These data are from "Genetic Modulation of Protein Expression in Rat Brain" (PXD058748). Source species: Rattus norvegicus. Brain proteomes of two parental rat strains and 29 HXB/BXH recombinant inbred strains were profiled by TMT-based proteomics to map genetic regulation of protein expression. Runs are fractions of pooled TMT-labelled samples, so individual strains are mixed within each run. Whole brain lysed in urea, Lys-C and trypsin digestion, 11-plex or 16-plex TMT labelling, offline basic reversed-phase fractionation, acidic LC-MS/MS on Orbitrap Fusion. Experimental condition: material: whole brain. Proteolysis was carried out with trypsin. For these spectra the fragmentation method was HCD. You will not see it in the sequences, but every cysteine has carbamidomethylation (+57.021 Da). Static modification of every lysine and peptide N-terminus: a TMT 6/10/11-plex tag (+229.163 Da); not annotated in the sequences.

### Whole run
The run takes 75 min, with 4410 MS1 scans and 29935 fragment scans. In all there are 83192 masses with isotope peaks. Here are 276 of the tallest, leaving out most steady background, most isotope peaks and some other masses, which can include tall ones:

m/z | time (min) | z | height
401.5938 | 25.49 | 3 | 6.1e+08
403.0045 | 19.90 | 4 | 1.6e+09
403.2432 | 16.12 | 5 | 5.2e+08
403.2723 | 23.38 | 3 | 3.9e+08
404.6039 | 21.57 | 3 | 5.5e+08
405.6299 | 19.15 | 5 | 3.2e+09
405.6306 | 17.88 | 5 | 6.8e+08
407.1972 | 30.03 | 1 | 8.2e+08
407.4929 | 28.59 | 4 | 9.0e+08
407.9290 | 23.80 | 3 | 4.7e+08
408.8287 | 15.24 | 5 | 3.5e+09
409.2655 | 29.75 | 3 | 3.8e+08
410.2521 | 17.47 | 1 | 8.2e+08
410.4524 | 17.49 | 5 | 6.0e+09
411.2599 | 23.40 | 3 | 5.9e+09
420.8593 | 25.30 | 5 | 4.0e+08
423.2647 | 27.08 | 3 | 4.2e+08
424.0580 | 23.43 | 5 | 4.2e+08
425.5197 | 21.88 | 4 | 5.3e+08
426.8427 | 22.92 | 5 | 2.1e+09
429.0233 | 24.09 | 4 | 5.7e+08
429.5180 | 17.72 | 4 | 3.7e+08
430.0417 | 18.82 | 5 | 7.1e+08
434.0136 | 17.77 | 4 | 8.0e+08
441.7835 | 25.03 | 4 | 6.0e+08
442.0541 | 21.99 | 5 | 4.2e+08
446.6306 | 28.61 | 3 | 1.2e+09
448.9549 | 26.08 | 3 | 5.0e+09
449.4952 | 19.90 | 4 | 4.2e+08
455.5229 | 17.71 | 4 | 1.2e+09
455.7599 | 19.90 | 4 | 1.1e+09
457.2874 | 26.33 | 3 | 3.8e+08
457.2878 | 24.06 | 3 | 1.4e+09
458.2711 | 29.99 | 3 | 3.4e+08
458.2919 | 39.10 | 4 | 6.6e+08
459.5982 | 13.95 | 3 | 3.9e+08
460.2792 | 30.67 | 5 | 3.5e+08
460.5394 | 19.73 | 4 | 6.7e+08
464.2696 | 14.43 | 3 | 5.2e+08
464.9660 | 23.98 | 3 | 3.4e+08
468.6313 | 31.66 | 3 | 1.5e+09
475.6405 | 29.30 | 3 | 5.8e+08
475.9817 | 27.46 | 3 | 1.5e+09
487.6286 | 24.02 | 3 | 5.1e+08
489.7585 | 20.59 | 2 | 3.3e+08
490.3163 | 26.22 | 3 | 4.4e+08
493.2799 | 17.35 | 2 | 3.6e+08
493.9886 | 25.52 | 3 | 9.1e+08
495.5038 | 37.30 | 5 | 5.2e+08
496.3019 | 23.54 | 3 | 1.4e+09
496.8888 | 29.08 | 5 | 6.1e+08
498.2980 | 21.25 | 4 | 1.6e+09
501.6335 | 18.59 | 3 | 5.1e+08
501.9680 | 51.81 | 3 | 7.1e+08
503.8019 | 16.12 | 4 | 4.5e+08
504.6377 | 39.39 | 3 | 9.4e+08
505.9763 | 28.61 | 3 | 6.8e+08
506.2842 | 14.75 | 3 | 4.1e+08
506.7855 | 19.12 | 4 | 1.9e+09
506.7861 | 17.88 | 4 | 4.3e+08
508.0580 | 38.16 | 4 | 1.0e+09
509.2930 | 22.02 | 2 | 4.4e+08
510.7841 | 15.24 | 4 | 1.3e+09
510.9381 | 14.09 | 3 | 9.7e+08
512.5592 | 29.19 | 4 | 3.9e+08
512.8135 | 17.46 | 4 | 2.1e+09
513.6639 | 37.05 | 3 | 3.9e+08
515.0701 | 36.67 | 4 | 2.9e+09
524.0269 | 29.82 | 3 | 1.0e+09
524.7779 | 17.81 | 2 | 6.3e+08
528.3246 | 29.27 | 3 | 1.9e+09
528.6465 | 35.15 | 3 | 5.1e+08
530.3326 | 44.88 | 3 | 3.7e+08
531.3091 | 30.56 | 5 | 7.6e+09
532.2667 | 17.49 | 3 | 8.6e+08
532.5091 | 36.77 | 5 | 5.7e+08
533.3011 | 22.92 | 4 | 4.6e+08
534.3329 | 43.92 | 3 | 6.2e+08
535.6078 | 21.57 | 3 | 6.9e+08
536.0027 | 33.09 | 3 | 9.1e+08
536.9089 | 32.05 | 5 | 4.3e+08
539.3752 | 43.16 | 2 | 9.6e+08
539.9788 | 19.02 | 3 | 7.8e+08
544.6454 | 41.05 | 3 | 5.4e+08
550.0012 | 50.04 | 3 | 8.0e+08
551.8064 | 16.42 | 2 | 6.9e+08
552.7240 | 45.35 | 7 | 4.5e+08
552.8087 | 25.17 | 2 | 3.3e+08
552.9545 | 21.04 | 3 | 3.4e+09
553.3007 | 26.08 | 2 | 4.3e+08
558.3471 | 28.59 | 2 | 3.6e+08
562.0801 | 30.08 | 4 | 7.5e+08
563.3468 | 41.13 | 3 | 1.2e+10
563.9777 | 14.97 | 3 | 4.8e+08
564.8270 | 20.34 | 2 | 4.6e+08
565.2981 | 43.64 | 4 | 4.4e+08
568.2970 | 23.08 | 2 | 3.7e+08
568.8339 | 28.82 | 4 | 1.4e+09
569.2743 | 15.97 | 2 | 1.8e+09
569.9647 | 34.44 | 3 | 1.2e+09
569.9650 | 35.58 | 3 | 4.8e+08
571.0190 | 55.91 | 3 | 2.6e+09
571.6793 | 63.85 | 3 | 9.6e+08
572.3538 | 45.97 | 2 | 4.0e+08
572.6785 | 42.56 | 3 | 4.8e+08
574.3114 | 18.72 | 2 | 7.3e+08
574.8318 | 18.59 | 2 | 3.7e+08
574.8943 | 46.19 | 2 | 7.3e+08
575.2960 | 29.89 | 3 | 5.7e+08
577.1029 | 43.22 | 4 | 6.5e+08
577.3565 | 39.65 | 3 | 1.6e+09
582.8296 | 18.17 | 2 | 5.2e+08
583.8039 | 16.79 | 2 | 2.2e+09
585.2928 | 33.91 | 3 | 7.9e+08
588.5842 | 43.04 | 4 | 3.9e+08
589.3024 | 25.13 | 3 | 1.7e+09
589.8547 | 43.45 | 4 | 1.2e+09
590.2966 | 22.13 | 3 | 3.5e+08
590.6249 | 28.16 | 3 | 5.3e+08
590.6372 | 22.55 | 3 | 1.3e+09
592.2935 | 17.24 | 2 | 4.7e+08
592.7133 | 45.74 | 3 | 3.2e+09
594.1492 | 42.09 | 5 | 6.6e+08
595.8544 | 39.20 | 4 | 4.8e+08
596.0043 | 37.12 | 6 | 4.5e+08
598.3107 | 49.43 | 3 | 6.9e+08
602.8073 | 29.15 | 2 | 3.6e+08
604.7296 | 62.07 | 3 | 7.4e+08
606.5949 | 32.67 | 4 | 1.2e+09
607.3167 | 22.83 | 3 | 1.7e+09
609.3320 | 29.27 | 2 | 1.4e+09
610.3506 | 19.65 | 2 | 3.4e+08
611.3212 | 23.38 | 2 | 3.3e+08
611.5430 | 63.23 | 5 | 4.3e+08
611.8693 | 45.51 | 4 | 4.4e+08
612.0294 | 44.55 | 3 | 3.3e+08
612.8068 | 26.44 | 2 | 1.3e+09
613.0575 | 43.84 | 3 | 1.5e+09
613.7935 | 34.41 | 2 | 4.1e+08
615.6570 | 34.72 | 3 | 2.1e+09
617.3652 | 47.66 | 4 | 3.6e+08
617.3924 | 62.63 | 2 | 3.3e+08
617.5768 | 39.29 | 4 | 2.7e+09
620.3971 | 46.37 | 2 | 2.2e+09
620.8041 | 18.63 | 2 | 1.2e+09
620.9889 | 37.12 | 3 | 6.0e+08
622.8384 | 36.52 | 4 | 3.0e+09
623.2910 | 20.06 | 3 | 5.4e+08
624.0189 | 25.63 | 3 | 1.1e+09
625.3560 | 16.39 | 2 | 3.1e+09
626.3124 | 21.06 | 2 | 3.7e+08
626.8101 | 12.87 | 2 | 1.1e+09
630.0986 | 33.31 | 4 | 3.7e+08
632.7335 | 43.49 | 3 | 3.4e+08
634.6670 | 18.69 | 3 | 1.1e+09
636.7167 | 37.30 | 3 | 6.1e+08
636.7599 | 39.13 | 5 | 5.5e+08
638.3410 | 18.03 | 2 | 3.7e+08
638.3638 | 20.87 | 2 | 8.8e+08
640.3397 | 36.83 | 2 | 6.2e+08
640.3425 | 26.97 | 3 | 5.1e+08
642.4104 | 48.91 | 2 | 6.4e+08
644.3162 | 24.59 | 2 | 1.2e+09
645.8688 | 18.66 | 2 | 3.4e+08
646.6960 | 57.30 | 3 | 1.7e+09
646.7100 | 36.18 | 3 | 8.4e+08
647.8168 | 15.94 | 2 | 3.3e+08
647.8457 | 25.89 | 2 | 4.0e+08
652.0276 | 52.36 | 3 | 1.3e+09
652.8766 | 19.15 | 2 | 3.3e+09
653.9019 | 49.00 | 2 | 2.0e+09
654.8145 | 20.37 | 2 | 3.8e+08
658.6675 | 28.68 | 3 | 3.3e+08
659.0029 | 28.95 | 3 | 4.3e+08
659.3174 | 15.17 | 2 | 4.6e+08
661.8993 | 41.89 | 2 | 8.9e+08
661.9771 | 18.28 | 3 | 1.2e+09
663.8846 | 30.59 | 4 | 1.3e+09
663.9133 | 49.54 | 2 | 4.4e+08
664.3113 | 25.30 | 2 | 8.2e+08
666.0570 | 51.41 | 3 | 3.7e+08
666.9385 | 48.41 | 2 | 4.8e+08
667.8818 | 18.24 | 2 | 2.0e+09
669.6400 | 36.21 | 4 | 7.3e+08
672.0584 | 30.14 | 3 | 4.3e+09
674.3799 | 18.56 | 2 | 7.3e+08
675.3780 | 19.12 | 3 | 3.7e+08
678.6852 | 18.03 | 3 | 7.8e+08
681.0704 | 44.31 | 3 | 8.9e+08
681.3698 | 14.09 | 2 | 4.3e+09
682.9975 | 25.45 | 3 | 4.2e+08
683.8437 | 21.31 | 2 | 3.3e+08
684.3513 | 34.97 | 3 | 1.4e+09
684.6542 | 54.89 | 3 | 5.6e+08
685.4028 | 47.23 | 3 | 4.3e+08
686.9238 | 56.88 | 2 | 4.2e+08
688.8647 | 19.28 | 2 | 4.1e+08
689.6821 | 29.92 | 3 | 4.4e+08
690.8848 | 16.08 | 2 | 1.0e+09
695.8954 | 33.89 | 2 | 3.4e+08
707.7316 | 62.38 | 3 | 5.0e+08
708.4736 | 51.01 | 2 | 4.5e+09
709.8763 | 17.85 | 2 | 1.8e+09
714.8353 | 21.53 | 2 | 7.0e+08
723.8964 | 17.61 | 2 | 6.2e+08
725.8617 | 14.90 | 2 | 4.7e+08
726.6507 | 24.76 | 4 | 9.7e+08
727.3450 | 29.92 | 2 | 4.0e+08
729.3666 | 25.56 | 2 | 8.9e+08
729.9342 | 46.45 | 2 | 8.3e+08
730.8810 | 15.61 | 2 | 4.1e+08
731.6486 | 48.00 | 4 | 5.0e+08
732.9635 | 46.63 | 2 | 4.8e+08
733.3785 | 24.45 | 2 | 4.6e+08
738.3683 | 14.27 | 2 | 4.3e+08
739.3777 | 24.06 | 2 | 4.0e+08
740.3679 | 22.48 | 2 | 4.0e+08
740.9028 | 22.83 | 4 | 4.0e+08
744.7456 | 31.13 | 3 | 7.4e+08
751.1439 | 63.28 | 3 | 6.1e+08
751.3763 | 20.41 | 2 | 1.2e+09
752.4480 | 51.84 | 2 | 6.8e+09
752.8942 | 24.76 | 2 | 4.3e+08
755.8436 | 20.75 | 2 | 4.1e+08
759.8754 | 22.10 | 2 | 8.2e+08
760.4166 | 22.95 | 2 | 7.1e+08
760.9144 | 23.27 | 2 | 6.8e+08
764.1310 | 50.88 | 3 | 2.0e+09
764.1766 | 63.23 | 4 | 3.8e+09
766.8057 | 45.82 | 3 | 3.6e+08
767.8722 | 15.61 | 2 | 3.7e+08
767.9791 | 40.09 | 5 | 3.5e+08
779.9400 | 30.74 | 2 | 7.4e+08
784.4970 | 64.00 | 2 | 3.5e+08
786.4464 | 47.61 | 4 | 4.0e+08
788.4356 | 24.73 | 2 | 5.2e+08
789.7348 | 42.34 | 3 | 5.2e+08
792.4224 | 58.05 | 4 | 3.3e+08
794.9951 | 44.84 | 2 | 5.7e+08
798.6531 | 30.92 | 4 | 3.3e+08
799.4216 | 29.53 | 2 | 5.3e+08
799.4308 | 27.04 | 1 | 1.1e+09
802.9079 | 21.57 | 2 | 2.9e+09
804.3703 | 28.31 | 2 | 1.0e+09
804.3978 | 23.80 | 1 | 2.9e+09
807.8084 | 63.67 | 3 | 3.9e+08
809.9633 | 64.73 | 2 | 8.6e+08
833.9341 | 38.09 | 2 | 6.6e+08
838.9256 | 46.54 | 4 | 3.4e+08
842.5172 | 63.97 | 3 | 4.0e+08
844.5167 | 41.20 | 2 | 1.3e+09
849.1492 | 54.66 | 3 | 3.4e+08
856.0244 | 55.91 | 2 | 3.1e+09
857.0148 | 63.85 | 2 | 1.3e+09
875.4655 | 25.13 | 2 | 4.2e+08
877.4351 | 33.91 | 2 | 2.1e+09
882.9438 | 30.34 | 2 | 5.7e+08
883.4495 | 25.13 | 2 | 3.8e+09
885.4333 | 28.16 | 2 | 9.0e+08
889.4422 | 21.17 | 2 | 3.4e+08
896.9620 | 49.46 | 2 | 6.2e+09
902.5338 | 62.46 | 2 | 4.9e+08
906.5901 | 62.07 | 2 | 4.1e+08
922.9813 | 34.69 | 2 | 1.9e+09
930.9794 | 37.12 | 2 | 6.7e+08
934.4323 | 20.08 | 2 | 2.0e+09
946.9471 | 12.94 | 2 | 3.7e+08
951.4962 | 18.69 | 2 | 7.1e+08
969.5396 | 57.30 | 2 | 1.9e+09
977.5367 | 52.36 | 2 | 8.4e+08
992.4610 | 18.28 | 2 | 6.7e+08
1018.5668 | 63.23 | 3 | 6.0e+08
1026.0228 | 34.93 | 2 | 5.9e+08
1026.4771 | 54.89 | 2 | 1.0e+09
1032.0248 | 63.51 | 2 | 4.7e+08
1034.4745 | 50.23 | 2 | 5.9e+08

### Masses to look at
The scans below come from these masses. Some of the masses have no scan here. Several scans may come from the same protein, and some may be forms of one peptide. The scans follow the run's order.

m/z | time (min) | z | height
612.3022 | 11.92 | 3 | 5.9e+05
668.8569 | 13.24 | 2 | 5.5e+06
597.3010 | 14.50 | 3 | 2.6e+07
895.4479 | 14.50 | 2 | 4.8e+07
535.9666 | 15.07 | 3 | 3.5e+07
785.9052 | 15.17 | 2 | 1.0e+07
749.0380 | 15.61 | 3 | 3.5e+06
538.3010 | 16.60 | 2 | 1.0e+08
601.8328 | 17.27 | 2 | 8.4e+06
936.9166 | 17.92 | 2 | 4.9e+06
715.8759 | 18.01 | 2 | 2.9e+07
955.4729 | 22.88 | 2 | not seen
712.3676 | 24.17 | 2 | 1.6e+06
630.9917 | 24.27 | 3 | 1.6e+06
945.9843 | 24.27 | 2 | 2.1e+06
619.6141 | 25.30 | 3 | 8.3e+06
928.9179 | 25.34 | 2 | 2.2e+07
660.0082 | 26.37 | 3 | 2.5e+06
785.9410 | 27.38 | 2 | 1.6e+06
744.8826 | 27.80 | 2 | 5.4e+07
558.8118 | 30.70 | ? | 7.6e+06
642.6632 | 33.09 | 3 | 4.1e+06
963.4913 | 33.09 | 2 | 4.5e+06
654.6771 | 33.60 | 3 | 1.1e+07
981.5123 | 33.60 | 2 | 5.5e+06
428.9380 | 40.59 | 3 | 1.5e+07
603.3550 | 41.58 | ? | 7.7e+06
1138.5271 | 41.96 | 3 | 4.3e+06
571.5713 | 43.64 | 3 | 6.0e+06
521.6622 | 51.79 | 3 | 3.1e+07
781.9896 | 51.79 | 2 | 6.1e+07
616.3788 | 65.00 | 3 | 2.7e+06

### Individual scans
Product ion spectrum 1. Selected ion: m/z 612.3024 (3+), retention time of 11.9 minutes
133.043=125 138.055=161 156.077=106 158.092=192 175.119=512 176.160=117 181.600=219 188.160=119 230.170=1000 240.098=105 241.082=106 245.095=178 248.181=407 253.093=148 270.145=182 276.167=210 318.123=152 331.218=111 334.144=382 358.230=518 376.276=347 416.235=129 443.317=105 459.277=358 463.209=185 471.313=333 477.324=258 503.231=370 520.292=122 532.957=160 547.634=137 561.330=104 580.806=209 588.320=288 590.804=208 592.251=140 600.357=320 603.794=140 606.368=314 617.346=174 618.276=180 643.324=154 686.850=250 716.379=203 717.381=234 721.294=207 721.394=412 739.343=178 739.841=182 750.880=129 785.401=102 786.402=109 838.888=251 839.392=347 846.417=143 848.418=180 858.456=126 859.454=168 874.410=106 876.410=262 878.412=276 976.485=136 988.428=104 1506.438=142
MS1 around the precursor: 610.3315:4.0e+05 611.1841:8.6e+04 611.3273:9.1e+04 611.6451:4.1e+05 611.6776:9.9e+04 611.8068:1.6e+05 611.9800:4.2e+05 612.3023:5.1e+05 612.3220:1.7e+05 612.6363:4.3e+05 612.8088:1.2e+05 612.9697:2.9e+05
Hits:
* QLETEQREEQCR	99%
Interpreted peaks:
- 133.043: imm C(cam)
- 158.092: y1-17
- 175.119: y1
- 230.170: whole tag
- 318.123: y2-17
- 358.230: b1
- 443.317: a2
- 463.209: y3
- 471.313: b2
- 503.231: y7^2+
- 592.251: y4
- 600.357: b3
- 618.276: y9^2+
- 686.850: b9^2+
- 721.294: y5
- 739.343: y11^2+
- 739.841: y11^2+ 13C
- 750.880: b10^2+
- 988.428: y7-17

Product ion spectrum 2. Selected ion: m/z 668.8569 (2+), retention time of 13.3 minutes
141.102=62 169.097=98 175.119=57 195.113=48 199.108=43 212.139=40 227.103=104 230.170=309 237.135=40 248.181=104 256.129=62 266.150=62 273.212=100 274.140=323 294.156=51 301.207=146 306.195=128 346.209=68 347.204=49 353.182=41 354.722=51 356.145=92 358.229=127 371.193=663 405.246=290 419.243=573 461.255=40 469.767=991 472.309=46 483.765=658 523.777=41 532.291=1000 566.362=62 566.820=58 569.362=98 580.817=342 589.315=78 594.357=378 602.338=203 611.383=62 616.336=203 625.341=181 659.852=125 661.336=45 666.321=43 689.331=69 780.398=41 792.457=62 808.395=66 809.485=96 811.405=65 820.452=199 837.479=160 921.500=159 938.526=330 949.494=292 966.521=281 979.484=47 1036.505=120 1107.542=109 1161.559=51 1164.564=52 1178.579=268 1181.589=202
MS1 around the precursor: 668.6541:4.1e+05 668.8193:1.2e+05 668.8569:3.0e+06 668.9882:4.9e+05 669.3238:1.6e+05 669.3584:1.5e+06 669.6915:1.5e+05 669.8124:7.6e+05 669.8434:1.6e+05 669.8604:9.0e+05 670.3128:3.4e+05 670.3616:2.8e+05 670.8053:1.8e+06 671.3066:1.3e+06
Hits:
* AGPRPEEPPAS	99%
Interpreted peaks:
- 141.102: int. PA-28
- 169.097: int. PA
- 195.113: int. PP
- 199.108: int. PE-28
- 227.103: int. PE
- 230.170: whole tag
- 256.129: y3-18
- 266.150: int. PPA
- 273.212: a1
- 274.140: y3
- 301.207: b1
- 346.209: b5-17^2+
- 353.182: y4-18
- 354.722: b5^2+
- 356.145: int. PEE
- 358.229: b2
- 371.193: y4
- 419.243: b6^2+
- 483.765: b7^2+
- 523.777: b8-17^2+
- 532.291: b8^2+
- 580.817: b9^2+
- 594.357: b4-17
- 611.383: b4
- 616.336: b10^2+
- 659.852: prec-18^2+
- 809.485: a6
- 820.452: b6-17
- 837.479: b6
- 938.526: a7
- 949.494: b7-17
- 966.521: b7
- 979.484: y9
- 1036.505: y10

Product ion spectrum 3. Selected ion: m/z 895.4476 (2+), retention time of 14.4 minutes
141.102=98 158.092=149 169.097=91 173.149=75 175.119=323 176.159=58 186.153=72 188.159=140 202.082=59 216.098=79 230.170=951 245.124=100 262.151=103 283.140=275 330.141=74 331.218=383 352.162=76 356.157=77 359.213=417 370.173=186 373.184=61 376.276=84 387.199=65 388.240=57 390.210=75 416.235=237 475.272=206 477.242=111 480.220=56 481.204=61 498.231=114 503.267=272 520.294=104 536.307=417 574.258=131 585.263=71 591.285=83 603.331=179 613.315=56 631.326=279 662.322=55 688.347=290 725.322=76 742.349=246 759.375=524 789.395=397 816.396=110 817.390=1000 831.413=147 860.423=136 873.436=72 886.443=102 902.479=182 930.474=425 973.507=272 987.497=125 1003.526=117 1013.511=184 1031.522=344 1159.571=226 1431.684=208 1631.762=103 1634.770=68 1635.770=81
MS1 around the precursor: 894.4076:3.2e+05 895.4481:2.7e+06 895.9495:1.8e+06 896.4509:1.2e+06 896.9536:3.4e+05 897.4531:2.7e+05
Hits:
* EGSQGELTPANSQSR	99%
Interpreted peaks:
- 141.102: int. PA-28
- 158.092: y1-17
- 169.097: int. PA
- 175.119: y1
- 202.082: int. NS
- 216.098: int. SQ
- 230.170: whole tag
- 245.124: y2-17
- 262.151: y2
- 283.140: int. PAN
- 330.141: int. NSQ
- 331.218: a1
- 359.213: b1
- 370.173: int. PANS
- 373.184: y3-17
- 388.240: a2
- 390.210: y3
- 416.235: b2
- 475.272: a3
- 477.242: y4
- 498.231: int. PANSQ
- 503.267: b3
- 574.258: y5-17
- 585.263: int. PANSQS
- 591.285: y5
- 603.331: a4
- 613.315: b4-18
- 631.326: b4
- 662.322: y6
- 688.347: b5
- 742.349: y7-17
- 759.375: y7
- 789.395: a6
- 817.390: b6
- 860.423: y8
- 886.443: prec-18^2+
- 902.479: a7
- 930.474: b7
- 973.507: y9
- 1003.526: a8
- 1013.511: b8-18
- 1031.522: b8
- 1159.571: y11
- 1431.684: y14

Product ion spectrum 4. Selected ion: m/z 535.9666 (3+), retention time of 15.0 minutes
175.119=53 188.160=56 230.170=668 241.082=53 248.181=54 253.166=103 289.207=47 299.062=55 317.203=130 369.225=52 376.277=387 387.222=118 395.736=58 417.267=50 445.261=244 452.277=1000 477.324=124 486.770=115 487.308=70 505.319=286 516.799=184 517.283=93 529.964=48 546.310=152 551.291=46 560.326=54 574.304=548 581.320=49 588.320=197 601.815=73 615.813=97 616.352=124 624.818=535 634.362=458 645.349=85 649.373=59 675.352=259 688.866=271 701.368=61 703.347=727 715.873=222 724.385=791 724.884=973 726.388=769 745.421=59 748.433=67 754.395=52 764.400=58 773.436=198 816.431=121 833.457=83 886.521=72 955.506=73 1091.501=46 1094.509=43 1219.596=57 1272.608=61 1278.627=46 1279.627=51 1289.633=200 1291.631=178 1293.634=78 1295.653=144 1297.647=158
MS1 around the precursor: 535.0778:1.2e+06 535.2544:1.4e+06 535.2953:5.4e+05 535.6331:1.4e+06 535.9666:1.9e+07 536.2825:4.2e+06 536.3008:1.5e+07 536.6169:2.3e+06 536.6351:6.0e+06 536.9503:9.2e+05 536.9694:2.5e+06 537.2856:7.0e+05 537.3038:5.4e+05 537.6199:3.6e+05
Hits:
* SQEELREEK	99%
Interpreted peaks:
- 230.170: whole tag
- 253.166: y2^2+
- 289.207: a1
- 317.203: b1
- 376.277: y1
- 387.222: y4-17^2+
- 395.736: y4^2+
- 417.267: a2
- 445.261: b2
- 452.277: y5^2+
- 486.770: b6^2+
- 487.308: y2-18
- 505.319: y2
- 516.799: y6^2+
- 529.964: prec-18^3+
- 546.310: a3
- 551.291: b7^2+
- 574.304: b3
- 581.320: y7^2+
- 615.813: b8^2+
- 616.352: y3-18
- 634.362: y3
- 645.349: y8^2+
- 675.352: a4
- 703.347: b4
- 773.436: y4-17
- 816.431: b5
- 886.521: y5-17
- 955.506: b6-17

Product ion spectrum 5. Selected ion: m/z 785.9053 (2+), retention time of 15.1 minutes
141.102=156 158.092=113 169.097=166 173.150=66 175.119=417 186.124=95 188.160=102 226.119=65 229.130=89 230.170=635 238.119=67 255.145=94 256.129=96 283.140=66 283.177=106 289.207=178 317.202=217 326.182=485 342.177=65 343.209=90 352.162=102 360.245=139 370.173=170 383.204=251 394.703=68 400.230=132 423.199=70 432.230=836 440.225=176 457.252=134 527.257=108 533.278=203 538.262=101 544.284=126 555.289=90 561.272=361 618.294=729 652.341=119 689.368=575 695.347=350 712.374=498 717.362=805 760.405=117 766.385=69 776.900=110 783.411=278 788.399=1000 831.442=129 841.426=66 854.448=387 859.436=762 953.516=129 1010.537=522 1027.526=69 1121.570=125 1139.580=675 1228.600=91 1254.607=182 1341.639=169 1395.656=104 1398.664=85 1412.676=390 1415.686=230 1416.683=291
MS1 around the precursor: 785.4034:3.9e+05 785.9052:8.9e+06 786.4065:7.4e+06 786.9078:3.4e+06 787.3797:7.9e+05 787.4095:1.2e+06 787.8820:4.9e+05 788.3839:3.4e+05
Hits:
* SDEGVAAPASGGPAR	99%
Interpreted peaks:
- 141.102: int. AP-28
- 158.092: y1-17
- 169.097: int. AP
- 175.119: y1
- 226.119: int. GPA
- 229.130: y2-17
- 230.170: whole tag
- 238.119: int. PAS-18
- 256.129: int. PAS
- 283.140: int. GGPA
- 289.207: a1
- 317.202: b1
- 326.182: y3-17
- 343.209: y3
- 370.173: int. PASGG
- 383.204: y4-17
- 400.230: y4
- 432.230: b2
- 440.225: y5-17
- 457.252: y5
- 527.257: y6-17
- 533.278: a3
- 544.284: y6
- 561.272: b3
- 618.294: b4
- 689.368: a5
- 695.347: y8-17
- 712.374: y8
- 717.362: b5
- 760.405: a6
- 766.385: y9-17
- 776.900: prec-18^2+
- 783.411: y9
- 788.399: b6
- 831.442: a7
- 841.426: b7-18
- 854.448: y10
- 859.436: b7
- 953.516: y11
- 1010.537: y12
- 1027.526: b9
- 1121.570: y13-18
- 1139.580: y13
- 1228.600: b12
- 1254.607: y14

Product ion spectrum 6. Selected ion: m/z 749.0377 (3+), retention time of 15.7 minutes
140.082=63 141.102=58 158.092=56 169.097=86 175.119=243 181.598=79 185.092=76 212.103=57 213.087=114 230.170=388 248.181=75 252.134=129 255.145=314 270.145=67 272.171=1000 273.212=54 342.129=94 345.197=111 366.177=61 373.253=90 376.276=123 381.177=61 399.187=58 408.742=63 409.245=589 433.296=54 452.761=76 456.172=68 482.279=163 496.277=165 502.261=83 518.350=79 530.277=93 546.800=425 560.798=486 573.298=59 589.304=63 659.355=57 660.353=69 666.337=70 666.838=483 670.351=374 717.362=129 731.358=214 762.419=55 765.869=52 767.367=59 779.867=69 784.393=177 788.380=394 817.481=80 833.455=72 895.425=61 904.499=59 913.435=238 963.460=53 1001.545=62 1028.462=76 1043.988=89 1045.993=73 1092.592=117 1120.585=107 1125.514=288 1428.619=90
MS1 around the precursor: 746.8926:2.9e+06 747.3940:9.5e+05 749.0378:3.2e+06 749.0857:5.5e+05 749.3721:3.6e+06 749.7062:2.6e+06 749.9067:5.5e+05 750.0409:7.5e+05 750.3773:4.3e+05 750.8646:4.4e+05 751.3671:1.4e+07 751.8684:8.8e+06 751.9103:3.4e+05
Hits:
* DKDSSEPDENPATEPR	99%
Interpreted peaks:
- 141.102: int. PA-28
- 158.092: y1-17
- 169.097: int. PA
- 175.119: y1
- 185.092: int. PD-28
- 212.103: int. NP
- 213.087: int. PD
- 230.170: whole tag
- 252.134: int. PAT-18
- 255.145: y2-17
- 270.145: int. PAT
- 272.171: y2
- 342.129: int. EPD
- 345.197: b1
- 399.187: int. PATE
- 409.245: b3^2+
- 452.761: b4^2+
- 456.172: int. PDEN
- 496.277: b5^2+
- 502.261: y4
- 560.798: b6^2+
- 573.298: y5
- 666.838: b8^2+
- 670.351: y6
- 731.358: b9^2+
- 767.367: y7-17
- 779.867: b10-17^2+
- 784.393: y7
- 788.380: b10^2+
- 817.481: b3
- 895.425: y8-18
- 913.435: y8
- 1028.462: y9
- 1092.592: a6
- 1120.585: b6
- 1125.514: y10
- 1428.619: y13

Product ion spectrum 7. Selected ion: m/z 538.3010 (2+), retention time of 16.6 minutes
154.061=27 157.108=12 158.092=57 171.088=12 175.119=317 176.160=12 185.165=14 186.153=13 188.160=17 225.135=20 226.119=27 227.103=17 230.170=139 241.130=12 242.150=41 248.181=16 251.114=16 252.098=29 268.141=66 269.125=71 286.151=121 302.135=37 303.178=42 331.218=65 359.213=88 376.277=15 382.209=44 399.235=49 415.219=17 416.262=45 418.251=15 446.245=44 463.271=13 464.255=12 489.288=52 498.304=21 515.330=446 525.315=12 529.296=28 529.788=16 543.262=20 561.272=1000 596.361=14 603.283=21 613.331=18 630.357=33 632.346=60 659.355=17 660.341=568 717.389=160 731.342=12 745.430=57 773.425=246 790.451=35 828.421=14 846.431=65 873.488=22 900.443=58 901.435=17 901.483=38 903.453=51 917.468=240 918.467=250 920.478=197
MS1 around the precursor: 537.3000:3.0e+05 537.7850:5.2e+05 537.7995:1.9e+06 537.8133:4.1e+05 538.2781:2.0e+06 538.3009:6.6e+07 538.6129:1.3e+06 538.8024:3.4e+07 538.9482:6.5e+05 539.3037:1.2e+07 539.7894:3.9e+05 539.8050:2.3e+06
Hits:
* ESDVLQR	99%
Interpreted peaks:
- 157.108: y1-18
- 158.092: y1-17
- 175.119: y1
- 230.170: whole tag
- 242.150: int. LQ
- 286.151: y2-17
- 302.135: int. SDV
- 303.178: y2
- 331.218: a1
- 359.213: b1
- 399.235: y3-17
- 415.219: int. SDVL
- 416.262: y3
- 418.251: a2
- 446.245: b2
- 498.304: y4-17
- 515.330: y4
- 529.296: prec-18^2+
- 529.788: prec-17^2+
- 543.262: b3-18
- 561.272: b3
- 613.331: y5-17
- 630.357: y5
- 632.346: a4
- 660.341: b4
- 717.389: y6
- 745.430: a5
- 773.425: b5
- 873.488: a6
- 901.483: b6

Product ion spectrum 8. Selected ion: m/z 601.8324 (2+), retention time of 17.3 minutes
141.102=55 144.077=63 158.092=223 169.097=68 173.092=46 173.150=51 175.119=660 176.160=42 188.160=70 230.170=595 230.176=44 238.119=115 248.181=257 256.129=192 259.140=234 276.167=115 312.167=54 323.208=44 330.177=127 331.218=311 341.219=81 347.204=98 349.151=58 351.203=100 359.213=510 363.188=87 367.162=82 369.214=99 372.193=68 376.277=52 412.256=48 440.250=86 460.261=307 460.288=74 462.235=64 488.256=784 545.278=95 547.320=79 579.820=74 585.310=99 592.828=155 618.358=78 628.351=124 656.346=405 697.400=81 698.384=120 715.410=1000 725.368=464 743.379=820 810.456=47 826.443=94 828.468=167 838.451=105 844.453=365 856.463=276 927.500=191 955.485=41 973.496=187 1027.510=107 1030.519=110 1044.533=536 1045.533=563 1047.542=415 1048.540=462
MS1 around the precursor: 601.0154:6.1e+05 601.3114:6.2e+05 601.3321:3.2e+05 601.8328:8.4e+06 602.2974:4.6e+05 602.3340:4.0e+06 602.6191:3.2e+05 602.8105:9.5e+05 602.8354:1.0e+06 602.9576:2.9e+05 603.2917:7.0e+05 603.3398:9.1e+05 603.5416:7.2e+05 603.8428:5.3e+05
Hits:
* EEPASLATR	99%
Interpreted peaks:
- 141.102: int. PA-28
- 158.092: y1-17
- 169.097: int. PA
- 173.092: int. AT
- 175.119: y1
- 230.170: whole tag
- 238.119: int. PAS-18
- 256.129: int. PAS
- 259.140: y2-17
- 276.167: y2
- 330.177: y3-17
- 331.218: a1
- 347.204: y3
- 359.213: b1
- 369.214: int. PASL
- 440.250: int. PASLA
- 460.261: a2
- 460.288: y4
- 488.256: b2
- 547.320: y5
- 585.310: b3
- 592.828: prec-18^2+
- 618.358: y6
- 628.351: a4
- 656.346: b4
- 697.400: y7-18
- 698.384: y7-17
- 715.410: y7
- 725.368: b5-18
- 743.379: b5
- 826.443: y8-18
- 828.468: a6
- 838.451: b6-18
- 844.453: y8
- 856.463: b6
- 927.500: b7

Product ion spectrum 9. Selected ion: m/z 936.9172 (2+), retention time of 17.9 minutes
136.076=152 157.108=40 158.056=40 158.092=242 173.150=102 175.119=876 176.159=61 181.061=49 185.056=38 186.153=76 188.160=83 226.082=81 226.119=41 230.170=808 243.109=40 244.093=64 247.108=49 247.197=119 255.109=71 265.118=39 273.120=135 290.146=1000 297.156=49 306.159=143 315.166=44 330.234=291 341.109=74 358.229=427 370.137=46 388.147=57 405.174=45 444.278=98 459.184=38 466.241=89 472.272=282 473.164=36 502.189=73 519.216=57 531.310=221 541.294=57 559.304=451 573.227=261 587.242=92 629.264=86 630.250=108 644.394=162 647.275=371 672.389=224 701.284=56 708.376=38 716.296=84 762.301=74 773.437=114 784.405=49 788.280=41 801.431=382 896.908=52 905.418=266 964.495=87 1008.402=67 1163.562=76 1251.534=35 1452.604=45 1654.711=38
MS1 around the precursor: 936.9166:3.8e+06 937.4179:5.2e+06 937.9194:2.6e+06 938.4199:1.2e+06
Hits:
* QNSLEYM[Oxidation]DQNDDR	99%
Interpreted peaks:
- 136.076: imm Y
- 157.108: y1-18
- 158.092: y1-17
- 175.119: y1
- 230.170: whole tag
- 243.109: int. QN
- 244.093: int. DQ
- 273.120: y2-17
- 290.146: y2
- 297.156: int. NSL-18
- 315.166: int. NSL
- 330.234: a1
- 358.229: b1
- 388.147: y3-17
- 405.174: y3
- 444.278: a2
- 472.272: b2
- 473.164: int. DQND
- 502.189: y4-17
- 519.216: y4
- 531.310: a3
- 541.294: b3-18
- 559.304: b3
- 629.264: y5-18
- 630.250: y5-17
- 644.394: a4
- 647.275: y5
- 672.389: b4
- 701.284: y11^2+
- 762.301: y6
- 773.437: a5
- 784.405: b5-17
- 801.431: b5
- 964.495: b6
- 1008.402: y8-64

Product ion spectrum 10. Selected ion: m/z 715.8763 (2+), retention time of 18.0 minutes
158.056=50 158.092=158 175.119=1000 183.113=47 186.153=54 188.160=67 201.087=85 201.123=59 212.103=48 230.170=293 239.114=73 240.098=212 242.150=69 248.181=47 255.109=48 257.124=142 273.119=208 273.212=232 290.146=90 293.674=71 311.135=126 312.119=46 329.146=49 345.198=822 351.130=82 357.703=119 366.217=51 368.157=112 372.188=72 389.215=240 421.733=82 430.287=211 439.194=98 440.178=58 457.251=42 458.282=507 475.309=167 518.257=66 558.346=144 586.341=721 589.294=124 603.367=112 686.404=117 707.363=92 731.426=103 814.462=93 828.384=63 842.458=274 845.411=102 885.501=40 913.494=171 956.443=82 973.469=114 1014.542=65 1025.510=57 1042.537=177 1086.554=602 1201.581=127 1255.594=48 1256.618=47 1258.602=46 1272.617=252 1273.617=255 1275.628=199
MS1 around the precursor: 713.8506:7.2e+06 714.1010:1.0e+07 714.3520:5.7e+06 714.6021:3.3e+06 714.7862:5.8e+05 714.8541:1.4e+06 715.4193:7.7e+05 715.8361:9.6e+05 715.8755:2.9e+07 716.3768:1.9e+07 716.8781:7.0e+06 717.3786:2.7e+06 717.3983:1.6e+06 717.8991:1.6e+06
Hits:
* DLQQQAEVDR	99%
Interpreted peaks:
- 158.092: y1-17
- 175.119: y1
- 201.087: int. AE
- 230.170: whole tag
- 242.150: int. LQ
- 257.124: int. QQ
- 273.119: y2-17
- 290.146: y2
- 311.135: int. QAE-18
- 329.146: int. QAE
- 345.198: b1
- 372.188: y3-17
- 389.215: y3
- 430.287: a2
- 458.282: b2
- 518.257: y4
- 558.346: a3
- 586.341: b3
- 589.294: y5
- 707.363: prec-17^2+
- 814.462: a5
- 828.384: y7-17
- 842.458: b5
- 845.411: y7
- 885.501: a6
- 913.494: b6
- 956.443: y8-17
- 973.469: y8
- 1014.542: a7
- 1025.510: b7-17
- 1042.537: b7
- 1086.554: y9

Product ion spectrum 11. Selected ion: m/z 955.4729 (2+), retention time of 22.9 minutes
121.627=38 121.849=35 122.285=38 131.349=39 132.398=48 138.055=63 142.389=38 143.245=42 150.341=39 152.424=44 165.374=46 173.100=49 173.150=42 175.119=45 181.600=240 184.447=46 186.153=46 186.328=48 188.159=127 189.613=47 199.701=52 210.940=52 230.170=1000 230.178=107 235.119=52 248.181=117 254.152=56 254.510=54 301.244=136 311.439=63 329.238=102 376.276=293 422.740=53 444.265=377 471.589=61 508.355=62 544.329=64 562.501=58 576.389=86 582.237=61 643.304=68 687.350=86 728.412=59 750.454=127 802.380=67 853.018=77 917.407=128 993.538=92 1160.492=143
Hits:
* VDQDDDQDSSSLK	99%
Interpreted peaks:
- 230.170: whole tag
- 301.244: a1
- 329.238: b1
- 376.276: y1
- 444.265: b2
- 544.329: a3
- 576.389: y3
- 687.350: b4
- 750.454: y5
- 802.380: b5
- 917.407: b6
- 993.538: y7
- 1160.492: b8

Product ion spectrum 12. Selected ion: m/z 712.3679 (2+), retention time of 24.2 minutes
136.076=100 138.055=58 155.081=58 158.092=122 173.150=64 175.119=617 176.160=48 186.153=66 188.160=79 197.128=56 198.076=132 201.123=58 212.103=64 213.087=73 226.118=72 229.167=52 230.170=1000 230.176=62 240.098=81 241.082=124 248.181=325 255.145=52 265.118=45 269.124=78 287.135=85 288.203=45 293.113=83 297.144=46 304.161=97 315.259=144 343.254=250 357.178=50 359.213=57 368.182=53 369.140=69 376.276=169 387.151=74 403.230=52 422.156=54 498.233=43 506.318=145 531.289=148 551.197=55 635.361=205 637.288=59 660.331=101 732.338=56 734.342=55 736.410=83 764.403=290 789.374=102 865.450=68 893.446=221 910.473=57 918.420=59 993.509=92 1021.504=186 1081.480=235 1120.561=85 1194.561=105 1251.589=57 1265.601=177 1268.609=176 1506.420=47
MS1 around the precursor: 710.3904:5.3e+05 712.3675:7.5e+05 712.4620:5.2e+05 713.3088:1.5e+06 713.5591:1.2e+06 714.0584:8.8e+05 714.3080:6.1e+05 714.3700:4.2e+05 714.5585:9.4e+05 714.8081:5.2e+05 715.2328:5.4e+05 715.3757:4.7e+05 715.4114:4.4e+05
Hits:
* IYEEDQLER	99%
Interpreted peaks:
- 136.076: imm Y
- 158.092: y1-17
- 175.119: y1
- 230.170: whole tag
- 287.135: y2-17
- 304.161: y2
- 315.259: a1
- 343.254: b1
- 357.178: int. DQL
- 422.156: int. YEE
- 506.318: b2
- 635.361: b3
- 660.331: y5
- 736.410: a4
- 764.403: b4
- 789.374: y6
- 918.420: y7
- 1081.480: y8

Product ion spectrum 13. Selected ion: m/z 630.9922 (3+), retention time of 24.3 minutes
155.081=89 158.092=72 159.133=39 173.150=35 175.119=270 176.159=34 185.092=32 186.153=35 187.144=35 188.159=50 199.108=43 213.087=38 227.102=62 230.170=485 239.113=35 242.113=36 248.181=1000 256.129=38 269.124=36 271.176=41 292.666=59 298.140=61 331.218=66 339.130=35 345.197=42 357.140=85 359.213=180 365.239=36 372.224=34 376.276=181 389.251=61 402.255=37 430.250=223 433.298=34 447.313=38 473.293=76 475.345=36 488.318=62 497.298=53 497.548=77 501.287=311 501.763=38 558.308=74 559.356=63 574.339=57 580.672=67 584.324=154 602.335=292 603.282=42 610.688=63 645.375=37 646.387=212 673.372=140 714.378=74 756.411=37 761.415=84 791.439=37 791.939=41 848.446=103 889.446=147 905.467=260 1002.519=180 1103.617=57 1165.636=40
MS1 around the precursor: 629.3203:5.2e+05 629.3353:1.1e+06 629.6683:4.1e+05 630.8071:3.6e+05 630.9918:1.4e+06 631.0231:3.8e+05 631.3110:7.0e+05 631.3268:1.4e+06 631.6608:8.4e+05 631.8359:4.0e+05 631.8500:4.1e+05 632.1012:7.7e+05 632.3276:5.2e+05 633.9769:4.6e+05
Hits:
* EAATATDPGSDSAVTLR	99%
Interpreted peaks:
- 155.081: int. PG
- 158.092: y1-17
- 175.119: y1
- 185.092: int. DP-28
- 213.087: int. DP
- 230.170: whole tag
- 242.113: int. PGS
- 271.176: y2-17
- 331.218: a1
- 357.140: int. DPGS
- 359.213: b1
- 372.224: y3-17
- 389.251: y3
- 402.255: a2
- 430.250: b2
- 473.293: a3
- 488.318: y4
- 501.287: b3
- 501.763: y10^2+
- 559.356: y5
- 574.339: a4
- 584.324: b4-18
- 602.335: b4
- 645.375: a5
- 646.387: y6
- 673.372: b5
- 756.411: b6-18
- 761.415: y7
- 848.446: y8
- 889.446: b7
- 905.467: y9
- 1002.519: y10

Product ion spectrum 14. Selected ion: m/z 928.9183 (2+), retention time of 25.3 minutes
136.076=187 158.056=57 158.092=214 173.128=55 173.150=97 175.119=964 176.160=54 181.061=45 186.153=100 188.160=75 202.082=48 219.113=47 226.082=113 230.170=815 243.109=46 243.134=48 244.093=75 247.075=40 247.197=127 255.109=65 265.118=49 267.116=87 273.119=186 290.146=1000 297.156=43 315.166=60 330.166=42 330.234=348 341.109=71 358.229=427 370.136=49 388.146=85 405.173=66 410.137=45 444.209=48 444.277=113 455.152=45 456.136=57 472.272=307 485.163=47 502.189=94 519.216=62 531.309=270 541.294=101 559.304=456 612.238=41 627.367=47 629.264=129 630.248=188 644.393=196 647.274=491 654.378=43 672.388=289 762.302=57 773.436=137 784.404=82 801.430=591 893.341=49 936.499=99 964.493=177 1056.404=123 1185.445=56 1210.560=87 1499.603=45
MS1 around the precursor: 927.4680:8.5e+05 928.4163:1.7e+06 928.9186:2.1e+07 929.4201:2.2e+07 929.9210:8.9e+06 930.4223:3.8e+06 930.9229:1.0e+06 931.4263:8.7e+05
Compared with scan 9, this peptide measures about 16.00 Da lighter. The peaks in common include that scan's b5, b6, y1, y2, y3, y4, y5 and y6.
Hits:
* QNSLEYMDQNDDR	99%
Interpreted peaks:
- 136.076: imm Y
- 158.092: y1-17
- 175.119: y1
- 202.082: int. NS
- 230.170: whole tag
- 243.109: int. QN
- 243.134: int. LE
- 244.093: int. DQ
- 247.075: int. MD
- 273.119: y2-17
- 290.146: y2
- 297.156: int. NSL-18
- 315.166: int. NSL
- 330.166: int. SLE
- 330.234: a1
- 358.229: b1
- 388.146: y3-17
- 405.173: y3
- 410.137: int. YMD
- 444.209: int. NSLE
- 444.277: a2
- 472.272: b2
- 502.189: y4-17
- 519.216: y4
- 531.309: a3
- 541.294: b3-18
- 559.304: b3
- 629.264: y5-18
- 630.248: y5-17
- 644.393: a4
- 647.274: y5
- 654.378: b4-18
- 672.388: b4
- 762.302: y6
- 773.436: a5
- 784.404: b5-17
- 801.430: b5
- 893.341: y7
- 936.499: a6
- 964.493: b6
- 1056.404: y8
- 1185.445: y9
- 1210.560: b8
- 1499.603: y12

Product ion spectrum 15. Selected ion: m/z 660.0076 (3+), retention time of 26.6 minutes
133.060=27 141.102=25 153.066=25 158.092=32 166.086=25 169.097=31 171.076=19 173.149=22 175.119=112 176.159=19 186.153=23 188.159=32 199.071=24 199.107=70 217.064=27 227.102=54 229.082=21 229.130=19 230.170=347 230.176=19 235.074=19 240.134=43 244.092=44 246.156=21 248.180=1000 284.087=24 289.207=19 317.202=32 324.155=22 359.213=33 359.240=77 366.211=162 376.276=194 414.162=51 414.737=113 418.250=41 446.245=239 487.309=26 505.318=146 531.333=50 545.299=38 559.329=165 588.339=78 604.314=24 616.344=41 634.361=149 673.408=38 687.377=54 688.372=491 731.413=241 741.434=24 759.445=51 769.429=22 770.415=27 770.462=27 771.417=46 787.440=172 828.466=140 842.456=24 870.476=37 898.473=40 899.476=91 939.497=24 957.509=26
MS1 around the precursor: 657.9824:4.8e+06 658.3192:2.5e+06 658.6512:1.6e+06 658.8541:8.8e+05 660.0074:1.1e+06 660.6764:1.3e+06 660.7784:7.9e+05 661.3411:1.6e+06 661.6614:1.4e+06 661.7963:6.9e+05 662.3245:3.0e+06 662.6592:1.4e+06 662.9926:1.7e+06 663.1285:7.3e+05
Hits:
* SEIEVM[Oxidation]SEPPEEK	99%
Interpreted peaks:
- 199.107: int. EP-28
- 217.064: int. M[Oxidation]S-18
- 227.102: int. EP
- 230.170: whole tag
- 235.074: int. M[Oxidation]S
- 289.207: a1
- 317.202: b1
- 324.155: int. EPP
- 366.211: y4^2+
- 376.276: y1
- 414.737: y5^2+
- 418.250: a2
- 446.245: b2
- 487.309: y2-18
- 505.318: y2
- 531.333: a3
- 559.329: b3
- 616.344: y3-18
- 634.361: y3
- 688.372: b4
- 731.413: y4
- 759.445: a5
- 769.429: b5-18
- 787.440: b5
- 828.466: y5
- 870.476: b6-64
- 939.497: y6-18
- 957.509: y6

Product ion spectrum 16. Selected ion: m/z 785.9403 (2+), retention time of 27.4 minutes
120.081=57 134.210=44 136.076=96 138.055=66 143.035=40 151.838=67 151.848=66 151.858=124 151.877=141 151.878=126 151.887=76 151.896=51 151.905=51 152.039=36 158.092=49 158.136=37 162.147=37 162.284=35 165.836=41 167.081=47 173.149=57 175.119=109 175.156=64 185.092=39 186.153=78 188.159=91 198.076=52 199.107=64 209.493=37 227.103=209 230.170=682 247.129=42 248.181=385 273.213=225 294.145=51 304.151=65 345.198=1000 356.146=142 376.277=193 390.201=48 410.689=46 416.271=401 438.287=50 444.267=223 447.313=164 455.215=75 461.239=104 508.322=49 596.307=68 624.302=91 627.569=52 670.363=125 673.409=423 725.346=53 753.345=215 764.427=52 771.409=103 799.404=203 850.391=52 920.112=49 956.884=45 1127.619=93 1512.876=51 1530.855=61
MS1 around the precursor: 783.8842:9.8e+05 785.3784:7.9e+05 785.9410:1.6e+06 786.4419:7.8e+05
Hits:
* DVPEEVPEAK	99%
Interpreted peaks:
- 230.170: whole tag
- 345.198: b1
- 356.146: int. PEE
- 376.277: y1
- 416.271: a2
- 444.267: b2
- 447.313: y2
- 455.215: int. VPEE
- 670.363: b4
- 673.409: y4
- 771.409: a5
- 799.404: b5
- 1127.619: y8

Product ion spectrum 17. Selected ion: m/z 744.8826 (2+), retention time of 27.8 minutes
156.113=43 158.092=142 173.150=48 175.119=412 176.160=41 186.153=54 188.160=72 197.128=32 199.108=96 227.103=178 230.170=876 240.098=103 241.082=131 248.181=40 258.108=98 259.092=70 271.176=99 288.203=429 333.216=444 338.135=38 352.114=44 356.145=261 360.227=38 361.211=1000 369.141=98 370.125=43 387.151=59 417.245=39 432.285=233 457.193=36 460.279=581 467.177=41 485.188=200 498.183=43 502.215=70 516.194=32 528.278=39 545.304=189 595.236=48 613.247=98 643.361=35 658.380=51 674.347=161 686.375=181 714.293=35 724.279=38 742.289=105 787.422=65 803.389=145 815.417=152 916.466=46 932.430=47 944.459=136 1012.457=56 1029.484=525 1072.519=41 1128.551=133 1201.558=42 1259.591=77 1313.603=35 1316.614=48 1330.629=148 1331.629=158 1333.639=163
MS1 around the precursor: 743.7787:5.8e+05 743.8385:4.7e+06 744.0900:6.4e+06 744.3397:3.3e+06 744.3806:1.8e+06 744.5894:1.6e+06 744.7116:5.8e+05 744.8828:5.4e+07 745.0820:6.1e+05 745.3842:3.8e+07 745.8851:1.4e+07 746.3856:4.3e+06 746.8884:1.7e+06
Hits:
* MVPEEEQELR	99%
Interpreted peaks:
- 158.092: y1-17
- 175.119: y1
- 197.128: int. VP
- 199.108: int. PE-28
- 227.103: int. PE
- 230.170: whole tag
- 240.098: int. EQ-18
- 241.082: int. EE-18
- 258.108: int. EQ
- 259.092: int. EE
- 271.176: y2-17
- 288.203: y2
- 333.216: a1
- 338.135: int. PEE-18
- 356.145: int. PEE
- 361.211: b1
- 369.141: int. EEQ-18
- 387.151: int. EEQ
- 417.245: y3
- 432.285: a2
- 460.279: b2
- 485.188: int. PEEE
- 516.194: int. EEEQ
- 528.278: y4-17
- 545.304: y4
- 613.247: int. PEEEQ
- 658.380: a4
- 674.347: y5
- 686.375: b4
- 742.289: int. PEEEQE
- 787.422: a5
- 803.389: y6
- 815.417: b5
- 916.466: a6
- 932.430: y7
- 944.459: b6
- 1012.457: y8-17
- 1029.484: y8
- 1072.519: b7
- 1128.551: y9
- 1201.558: b8

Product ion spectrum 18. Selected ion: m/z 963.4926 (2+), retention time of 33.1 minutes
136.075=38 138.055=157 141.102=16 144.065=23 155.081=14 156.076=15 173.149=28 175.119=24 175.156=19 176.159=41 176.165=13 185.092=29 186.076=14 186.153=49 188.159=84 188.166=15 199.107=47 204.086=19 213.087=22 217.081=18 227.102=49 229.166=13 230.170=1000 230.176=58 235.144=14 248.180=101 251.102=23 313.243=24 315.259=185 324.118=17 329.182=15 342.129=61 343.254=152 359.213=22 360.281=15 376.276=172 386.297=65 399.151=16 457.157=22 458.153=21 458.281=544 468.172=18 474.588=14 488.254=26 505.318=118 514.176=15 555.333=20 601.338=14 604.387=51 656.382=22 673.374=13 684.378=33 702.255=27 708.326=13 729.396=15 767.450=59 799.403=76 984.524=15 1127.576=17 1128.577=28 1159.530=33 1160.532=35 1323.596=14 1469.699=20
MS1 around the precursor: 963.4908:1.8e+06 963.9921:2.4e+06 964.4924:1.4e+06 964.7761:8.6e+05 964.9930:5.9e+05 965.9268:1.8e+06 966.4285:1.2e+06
Hits:
* IDPEDGSTDYVEK	99%
Interpreted peaks:
- 136.075: imm Y
- 230.170: whole tag
- 315.259: a1
- 324.118: int. DPE-18
- 342.129: int. DPE
- 343.254: b1
- 376.276: y1
- 399.151: int. PEDG
- 457.157: int. DPED
- 458.281: b2
- 505.318: y2
- 555.333: b3
- 604.387: y3
- 656.382: a4
- 684.378: b4
- 767.450: y4
- 799.403: b5
- 1127.576: y8
- 1159.530: b9
- 1160.532: b9 13C

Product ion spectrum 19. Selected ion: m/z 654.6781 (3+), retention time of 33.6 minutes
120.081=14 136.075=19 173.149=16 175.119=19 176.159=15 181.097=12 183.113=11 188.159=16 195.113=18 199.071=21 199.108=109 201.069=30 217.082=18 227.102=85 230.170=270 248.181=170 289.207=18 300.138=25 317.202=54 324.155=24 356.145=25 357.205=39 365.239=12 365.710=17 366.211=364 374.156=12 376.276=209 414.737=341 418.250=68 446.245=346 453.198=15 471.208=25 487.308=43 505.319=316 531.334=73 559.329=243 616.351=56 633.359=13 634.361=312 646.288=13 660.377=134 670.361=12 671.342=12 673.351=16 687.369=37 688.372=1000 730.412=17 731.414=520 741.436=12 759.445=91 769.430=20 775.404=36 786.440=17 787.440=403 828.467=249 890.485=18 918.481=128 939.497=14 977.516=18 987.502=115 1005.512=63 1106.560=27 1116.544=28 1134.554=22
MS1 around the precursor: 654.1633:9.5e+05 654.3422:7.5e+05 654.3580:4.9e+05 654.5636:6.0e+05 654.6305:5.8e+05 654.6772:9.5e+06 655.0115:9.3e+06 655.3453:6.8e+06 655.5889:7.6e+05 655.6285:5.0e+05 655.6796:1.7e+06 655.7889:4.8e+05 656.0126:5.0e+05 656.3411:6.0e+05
Compared with scan 15, this peptide measures about 15.99 Da lighter. The peaks in common include scan 15's b5, y1, y2, y3, y4, y4^2+, y5 and y5^2+.
Hits:
* SEIEVMSEPPEEK	99%
Interpreted peaks:
- 195.113: int. PP
- 199.071: int. SE-18
- 199.108: int. EP-28
- 217.082: int. SE
- 227.102: int. EP
- 230.170: whole tag
- 289.207: a1
- 317.202: b1
- 324.155: int. EPP
- 356.145: int. PEE
- 357.205: y4-18^2+
- 366.211: y4^2+
- 376.276: y1
- 414.737: y5^2+
- 418.250: a2
- 446.245: b2
- 453.198: int. EPPE
- 487.308: y2-18
- 505.319: y2
- 531.334: a3
- 559.329: b3
- 616.351: y3-18
- 634.361: y3
- 660.377: a4
- 670.361: b4-18
- 688.372: b4
- 731.414: y4
- 759.445: a5
- 769.430: b5-18
- 787.440: b5
- 828.467: y5
- 890.485: a6
- 918.481: b6
- 939.497: y6-18
- 977.516: a7
- 987.502: b7-18
- 1005.512: b7
- 1106.560: a8
- 1116.544: b8-18
- 1134.554: b8

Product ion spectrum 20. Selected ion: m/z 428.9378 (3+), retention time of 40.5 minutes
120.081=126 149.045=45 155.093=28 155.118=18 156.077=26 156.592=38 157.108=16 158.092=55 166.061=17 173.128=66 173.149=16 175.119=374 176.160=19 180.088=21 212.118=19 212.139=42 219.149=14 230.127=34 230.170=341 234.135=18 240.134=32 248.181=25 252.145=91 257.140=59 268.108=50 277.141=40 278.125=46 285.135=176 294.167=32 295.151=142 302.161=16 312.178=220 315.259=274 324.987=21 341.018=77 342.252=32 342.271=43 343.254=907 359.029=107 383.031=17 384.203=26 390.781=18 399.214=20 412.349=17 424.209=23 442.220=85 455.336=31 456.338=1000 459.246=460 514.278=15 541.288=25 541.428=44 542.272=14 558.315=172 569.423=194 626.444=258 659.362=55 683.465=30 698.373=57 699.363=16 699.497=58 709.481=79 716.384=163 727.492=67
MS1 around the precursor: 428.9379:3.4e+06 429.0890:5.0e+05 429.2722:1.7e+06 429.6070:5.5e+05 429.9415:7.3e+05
Hits:
* LLIGTVFHR	99%
Interpreted peaks:
- 120.081: imm F
- 156.592: y2^2+
- 157.108: y1-18
- 158.092: y1-17
- 175.119: y1
- 230.127: y3^2+
- 230.170: whole tag
- 257.140: int. FH-28
- 285.135: int. FH
- 294.167: y2-18
- 295.151: y2-17
- 312.178: y2
- 315.259: a1
- 343.254: b1
- 384.203: int. VFH
- 442.220: y3-17
- 456.338: b2
- 459.246: y3
- 541.288: y4-17
- 541.428: a3
- 558.315: y4
- 569.423: b3
- 626.444: b4
- 659.362: y5
- 698.373: y6-18
- 699.363: y6-17
- 699.497: a5
- 709.481: b5-18
- 716.384: y6
- 727.492: b5

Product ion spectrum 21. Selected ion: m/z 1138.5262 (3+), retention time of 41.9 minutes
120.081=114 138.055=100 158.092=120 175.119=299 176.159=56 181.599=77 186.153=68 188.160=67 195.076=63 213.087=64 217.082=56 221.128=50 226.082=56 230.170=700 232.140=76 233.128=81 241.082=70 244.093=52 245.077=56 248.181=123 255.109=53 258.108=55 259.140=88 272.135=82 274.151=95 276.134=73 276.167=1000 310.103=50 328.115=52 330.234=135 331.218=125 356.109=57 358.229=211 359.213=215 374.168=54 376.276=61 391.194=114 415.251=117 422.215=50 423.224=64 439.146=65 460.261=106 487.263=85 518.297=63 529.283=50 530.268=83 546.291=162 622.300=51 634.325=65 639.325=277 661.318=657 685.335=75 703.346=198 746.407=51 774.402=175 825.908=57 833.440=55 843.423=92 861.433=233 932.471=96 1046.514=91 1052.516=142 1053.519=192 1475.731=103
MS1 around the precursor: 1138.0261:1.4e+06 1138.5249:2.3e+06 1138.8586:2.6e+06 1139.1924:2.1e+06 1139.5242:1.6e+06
Hits:
* QGMDLSANQDEETDQETFQLEIDRDTR	99%
Interpreted peaks:
- 120.081: imm F
- 158.092: y1-17
- 175.119: y1
- 217.082: int. TD
- 230.170: whole tag
- 244.093: int. QD
- 245.077: int. DE
- 258.108: int. QE
- 259.140: y2-17
- 272.135: int. DR
- 274.151: y4^2+
- 276.134: int. FQ
- 276.167: y2
- 330.234: a1
- 358.229: b1
- 374.168: y3-17
- 391.194: y3
- 415.251: b2
- 518.297: a3
- 529.283: y4-18
- 530.268: y4-17
- 546.291: b3
- 661.318: b4
- 746.407: a5
- 774.402: b5
- 825.908: y13^2+
- 833.440: a6
- 843.423: b6-18
- 861.433: b6
- 932.471: b7
- 1046.514: b8

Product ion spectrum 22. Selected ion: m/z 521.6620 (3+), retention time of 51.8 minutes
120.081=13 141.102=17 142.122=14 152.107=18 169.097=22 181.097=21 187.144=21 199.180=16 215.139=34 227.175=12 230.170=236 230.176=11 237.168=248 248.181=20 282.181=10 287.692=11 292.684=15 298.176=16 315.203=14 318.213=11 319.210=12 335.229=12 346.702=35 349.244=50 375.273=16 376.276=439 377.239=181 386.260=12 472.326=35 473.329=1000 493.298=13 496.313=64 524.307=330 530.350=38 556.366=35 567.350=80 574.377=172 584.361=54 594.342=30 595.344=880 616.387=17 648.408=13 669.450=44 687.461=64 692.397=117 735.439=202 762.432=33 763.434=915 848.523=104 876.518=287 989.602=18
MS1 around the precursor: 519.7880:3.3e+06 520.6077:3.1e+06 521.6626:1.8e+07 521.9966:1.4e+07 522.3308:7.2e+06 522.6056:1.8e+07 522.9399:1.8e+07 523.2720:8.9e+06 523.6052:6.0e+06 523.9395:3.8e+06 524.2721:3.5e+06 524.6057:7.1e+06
Hits:
* FFAPAILTPK	99%
Interpreted peaks:
- 120.081: imm F
- 141.102: int. AP-28
- 169.097: int. AP
- 187.144: int. LT-28
- 199.180: int. IL-28
- 215.139: int. LT
- 227.175: int. IL
- 230.170: whole tag
- 237.168: y2^2+
- 282.181: int. PAI
- 287.692: y3^2+
- 335.229: y4-18^2+
- 349.244: a1
- 376.276: y1
- 377.239: b1
- 473.329: y2
- 496.313: a2
- 524.307: b2
- 556.366: y3-18
- 567.350: a3
- 574.377: y3
- 595.344: b3
- 669.450: y4-18
- 687.461: y4
- 692.397: b4
- 735.439: a5
- 763.434: b5
- 848.523: a6
- 876.518: b6
- 989.602: b7

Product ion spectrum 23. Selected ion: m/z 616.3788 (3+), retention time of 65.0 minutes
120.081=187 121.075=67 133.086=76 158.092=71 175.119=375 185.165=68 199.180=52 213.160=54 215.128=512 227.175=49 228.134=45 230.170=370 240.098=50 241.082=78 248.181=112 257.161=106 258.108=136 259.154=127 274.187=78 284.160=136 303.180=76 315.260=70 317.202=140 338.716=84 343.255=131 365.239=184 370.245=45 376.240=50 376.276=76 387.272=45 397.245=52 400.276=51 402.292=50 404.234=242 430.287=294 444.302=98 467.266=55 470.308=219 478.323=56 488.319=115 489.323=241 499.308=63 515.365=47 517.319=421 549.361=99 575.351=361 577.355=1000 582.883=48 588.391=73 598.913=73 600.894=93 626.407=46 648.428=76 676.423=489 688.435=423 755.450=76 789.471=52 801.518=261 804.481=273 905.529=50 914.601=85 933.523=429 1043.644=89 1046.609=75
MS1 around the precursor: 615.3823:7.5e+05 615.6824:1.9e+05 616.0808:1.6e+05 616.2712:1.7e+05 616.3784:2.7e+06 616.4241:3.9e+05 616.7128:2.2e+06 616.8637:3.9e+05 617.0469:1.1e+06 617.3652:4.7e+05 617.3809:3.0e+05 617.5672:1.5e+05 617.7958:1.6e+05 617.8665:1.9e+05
Hits:
* SLFVQELLLSTLVR	99%
Interpreted peaks:
- 120.081: imm F
- 158.092: y1-17
- 175.119: y1
- 185.165: int. LV-28
- 199.180: int. LL-28
- 213.160: int. LV
- 227.175: int. LL
- 228.134: int. VQ
- 230.170: whole tag
- 240.098: int. QE-18
- 257.161: y2-17
- 258.108: int. QE
- 274.187: y2
- 317.202: b1
- 370.245: y3-17
- 387.272: y3
- 402.292: a2
- 430.287: b2
- 470.308: y4-18
- 488.319: y4
- 549.361: a3
- 575.351: y5
- 577.355: b3
- 648.428: a4
- 676.423: b4
- 688.435: y6
- 801.518: y7
- 804.481: b5
- 905.529: a6
- 914.601: y8
- 933.523: b6
- 1043.644: y9
- 1046.609: b7

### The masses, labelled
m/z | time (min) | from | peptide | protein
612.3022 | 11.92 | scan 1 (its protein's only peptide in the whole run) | QLETEQREEQCR | Pdcl (rests on one peptide)
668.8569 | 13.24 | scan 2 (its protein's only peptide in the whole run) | AGPRPEEPPAS | Kptn (rests on one peptide)
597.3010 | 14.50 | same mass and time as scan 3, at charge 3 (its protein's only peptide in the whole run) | EGSQGELTPANSQSR | Gps1 (rests on one peptide)
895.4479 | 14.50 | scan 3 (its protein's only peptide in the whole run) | EGSQGELTPANSQSR | Gps1 (rests on one peptide)
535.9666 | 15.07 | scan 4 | SQEELREEK | Afdn
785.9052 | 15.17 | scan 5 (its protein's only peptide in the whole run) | SDEGVAAPASGGPAR | Bltp3a (rests on one peptide)
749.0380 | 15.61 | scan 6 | DKDSSEPDENPATEPR | Hepacam
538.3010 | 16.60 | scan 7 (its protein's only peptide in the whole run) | ESDVLQR | Cask (rests on one peptide)
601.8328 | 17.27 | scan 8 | EEPASLATR | Rasal1
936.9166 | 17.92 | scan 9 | QNSLEYM[Oxidation]DQNDDR | Hepacam
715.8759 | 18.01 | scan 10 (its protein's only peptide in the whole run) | DLQQQAEVDR | Ptprn2 (rests on one peptide)
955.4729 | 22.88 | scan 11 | VDQDDDQDSSSLK | Rnf214
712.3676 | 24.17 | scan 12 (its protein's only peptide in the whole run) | IYEEDQLER | Mns1 (rests on one peptide)
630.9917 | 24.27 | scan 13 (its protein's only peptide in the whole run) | EAATATDPGSDSAVTLR | Slc30a10 (rests on one peptide)
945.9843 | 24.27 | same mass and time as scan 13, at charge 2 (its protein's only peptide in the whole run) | EAATATDPGSDSAVTLR | Slc30a10 (rests on one peptide)
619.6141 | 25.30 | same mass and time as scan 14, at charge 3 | QNSLEYMDQNDDR | Hepacam
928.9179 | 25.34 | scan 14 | QNSLEYMDQNDDR | Hepacam
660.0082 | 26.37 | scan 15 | SEIEVM[Oxidation]SEPPEEK | Srgap2
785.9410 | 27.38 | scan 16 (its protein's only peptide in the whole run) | DVPEEVPEAK | Nap1l3 (rests on one peptide)
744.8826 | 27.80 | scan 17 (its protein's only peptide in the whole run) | MVPEEEQELR | Rlbp1 (rests on one peptide)
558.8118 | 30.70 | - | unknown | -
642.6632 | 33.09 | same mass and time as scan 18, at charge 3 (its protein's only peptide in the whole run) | IDPEDGSTDYVEK | RCG21059 (A6KDI7) (rests on one peptide)
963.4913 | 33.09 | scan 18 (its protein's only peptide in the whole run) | IDPEDGSTDYVEK | RCG21059 (A6KDI7) (rests on one peptide)
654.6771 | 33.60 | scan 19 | SEIEVMSEPPEEK | Srgap2
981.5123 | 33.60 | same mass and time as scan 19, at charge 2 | SEIEVMSEPPEEK | Srgap2
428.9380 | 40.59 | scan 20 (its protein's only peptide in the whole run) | LLIGTVFHR | Pon1 (rests on one peptide)
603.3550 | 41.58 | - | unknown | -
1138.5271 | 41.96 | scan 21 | QGMDLSANQDEETDQETFQLEIDRDTR | Fscn1
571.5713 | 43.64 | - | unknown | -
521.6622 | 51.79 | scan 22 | FFAPAILTPK | Rasal1
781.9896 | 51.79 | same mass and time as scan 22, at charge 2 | FFAPAILTPK | Rasal1
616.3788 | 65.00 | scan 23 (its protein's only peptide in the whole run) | SLFVQELLLSTLVR | Kcmf1 (rests on one peptide)

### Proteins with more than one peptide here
- Scans 6, 9 and 14: 2 peptides of Hepatic and glial cell adhesion molecule (Hepacam, A0A8I6B3X3). These scans cover residues 278-290 and 317-332 of its 418 residues.
- Scans 8 and 22: 2 peptides of RAS protein activator like 1 (Rasal1, D3ZHY9). These scans cover residues 472-481 and 577-585 of its 801 residues.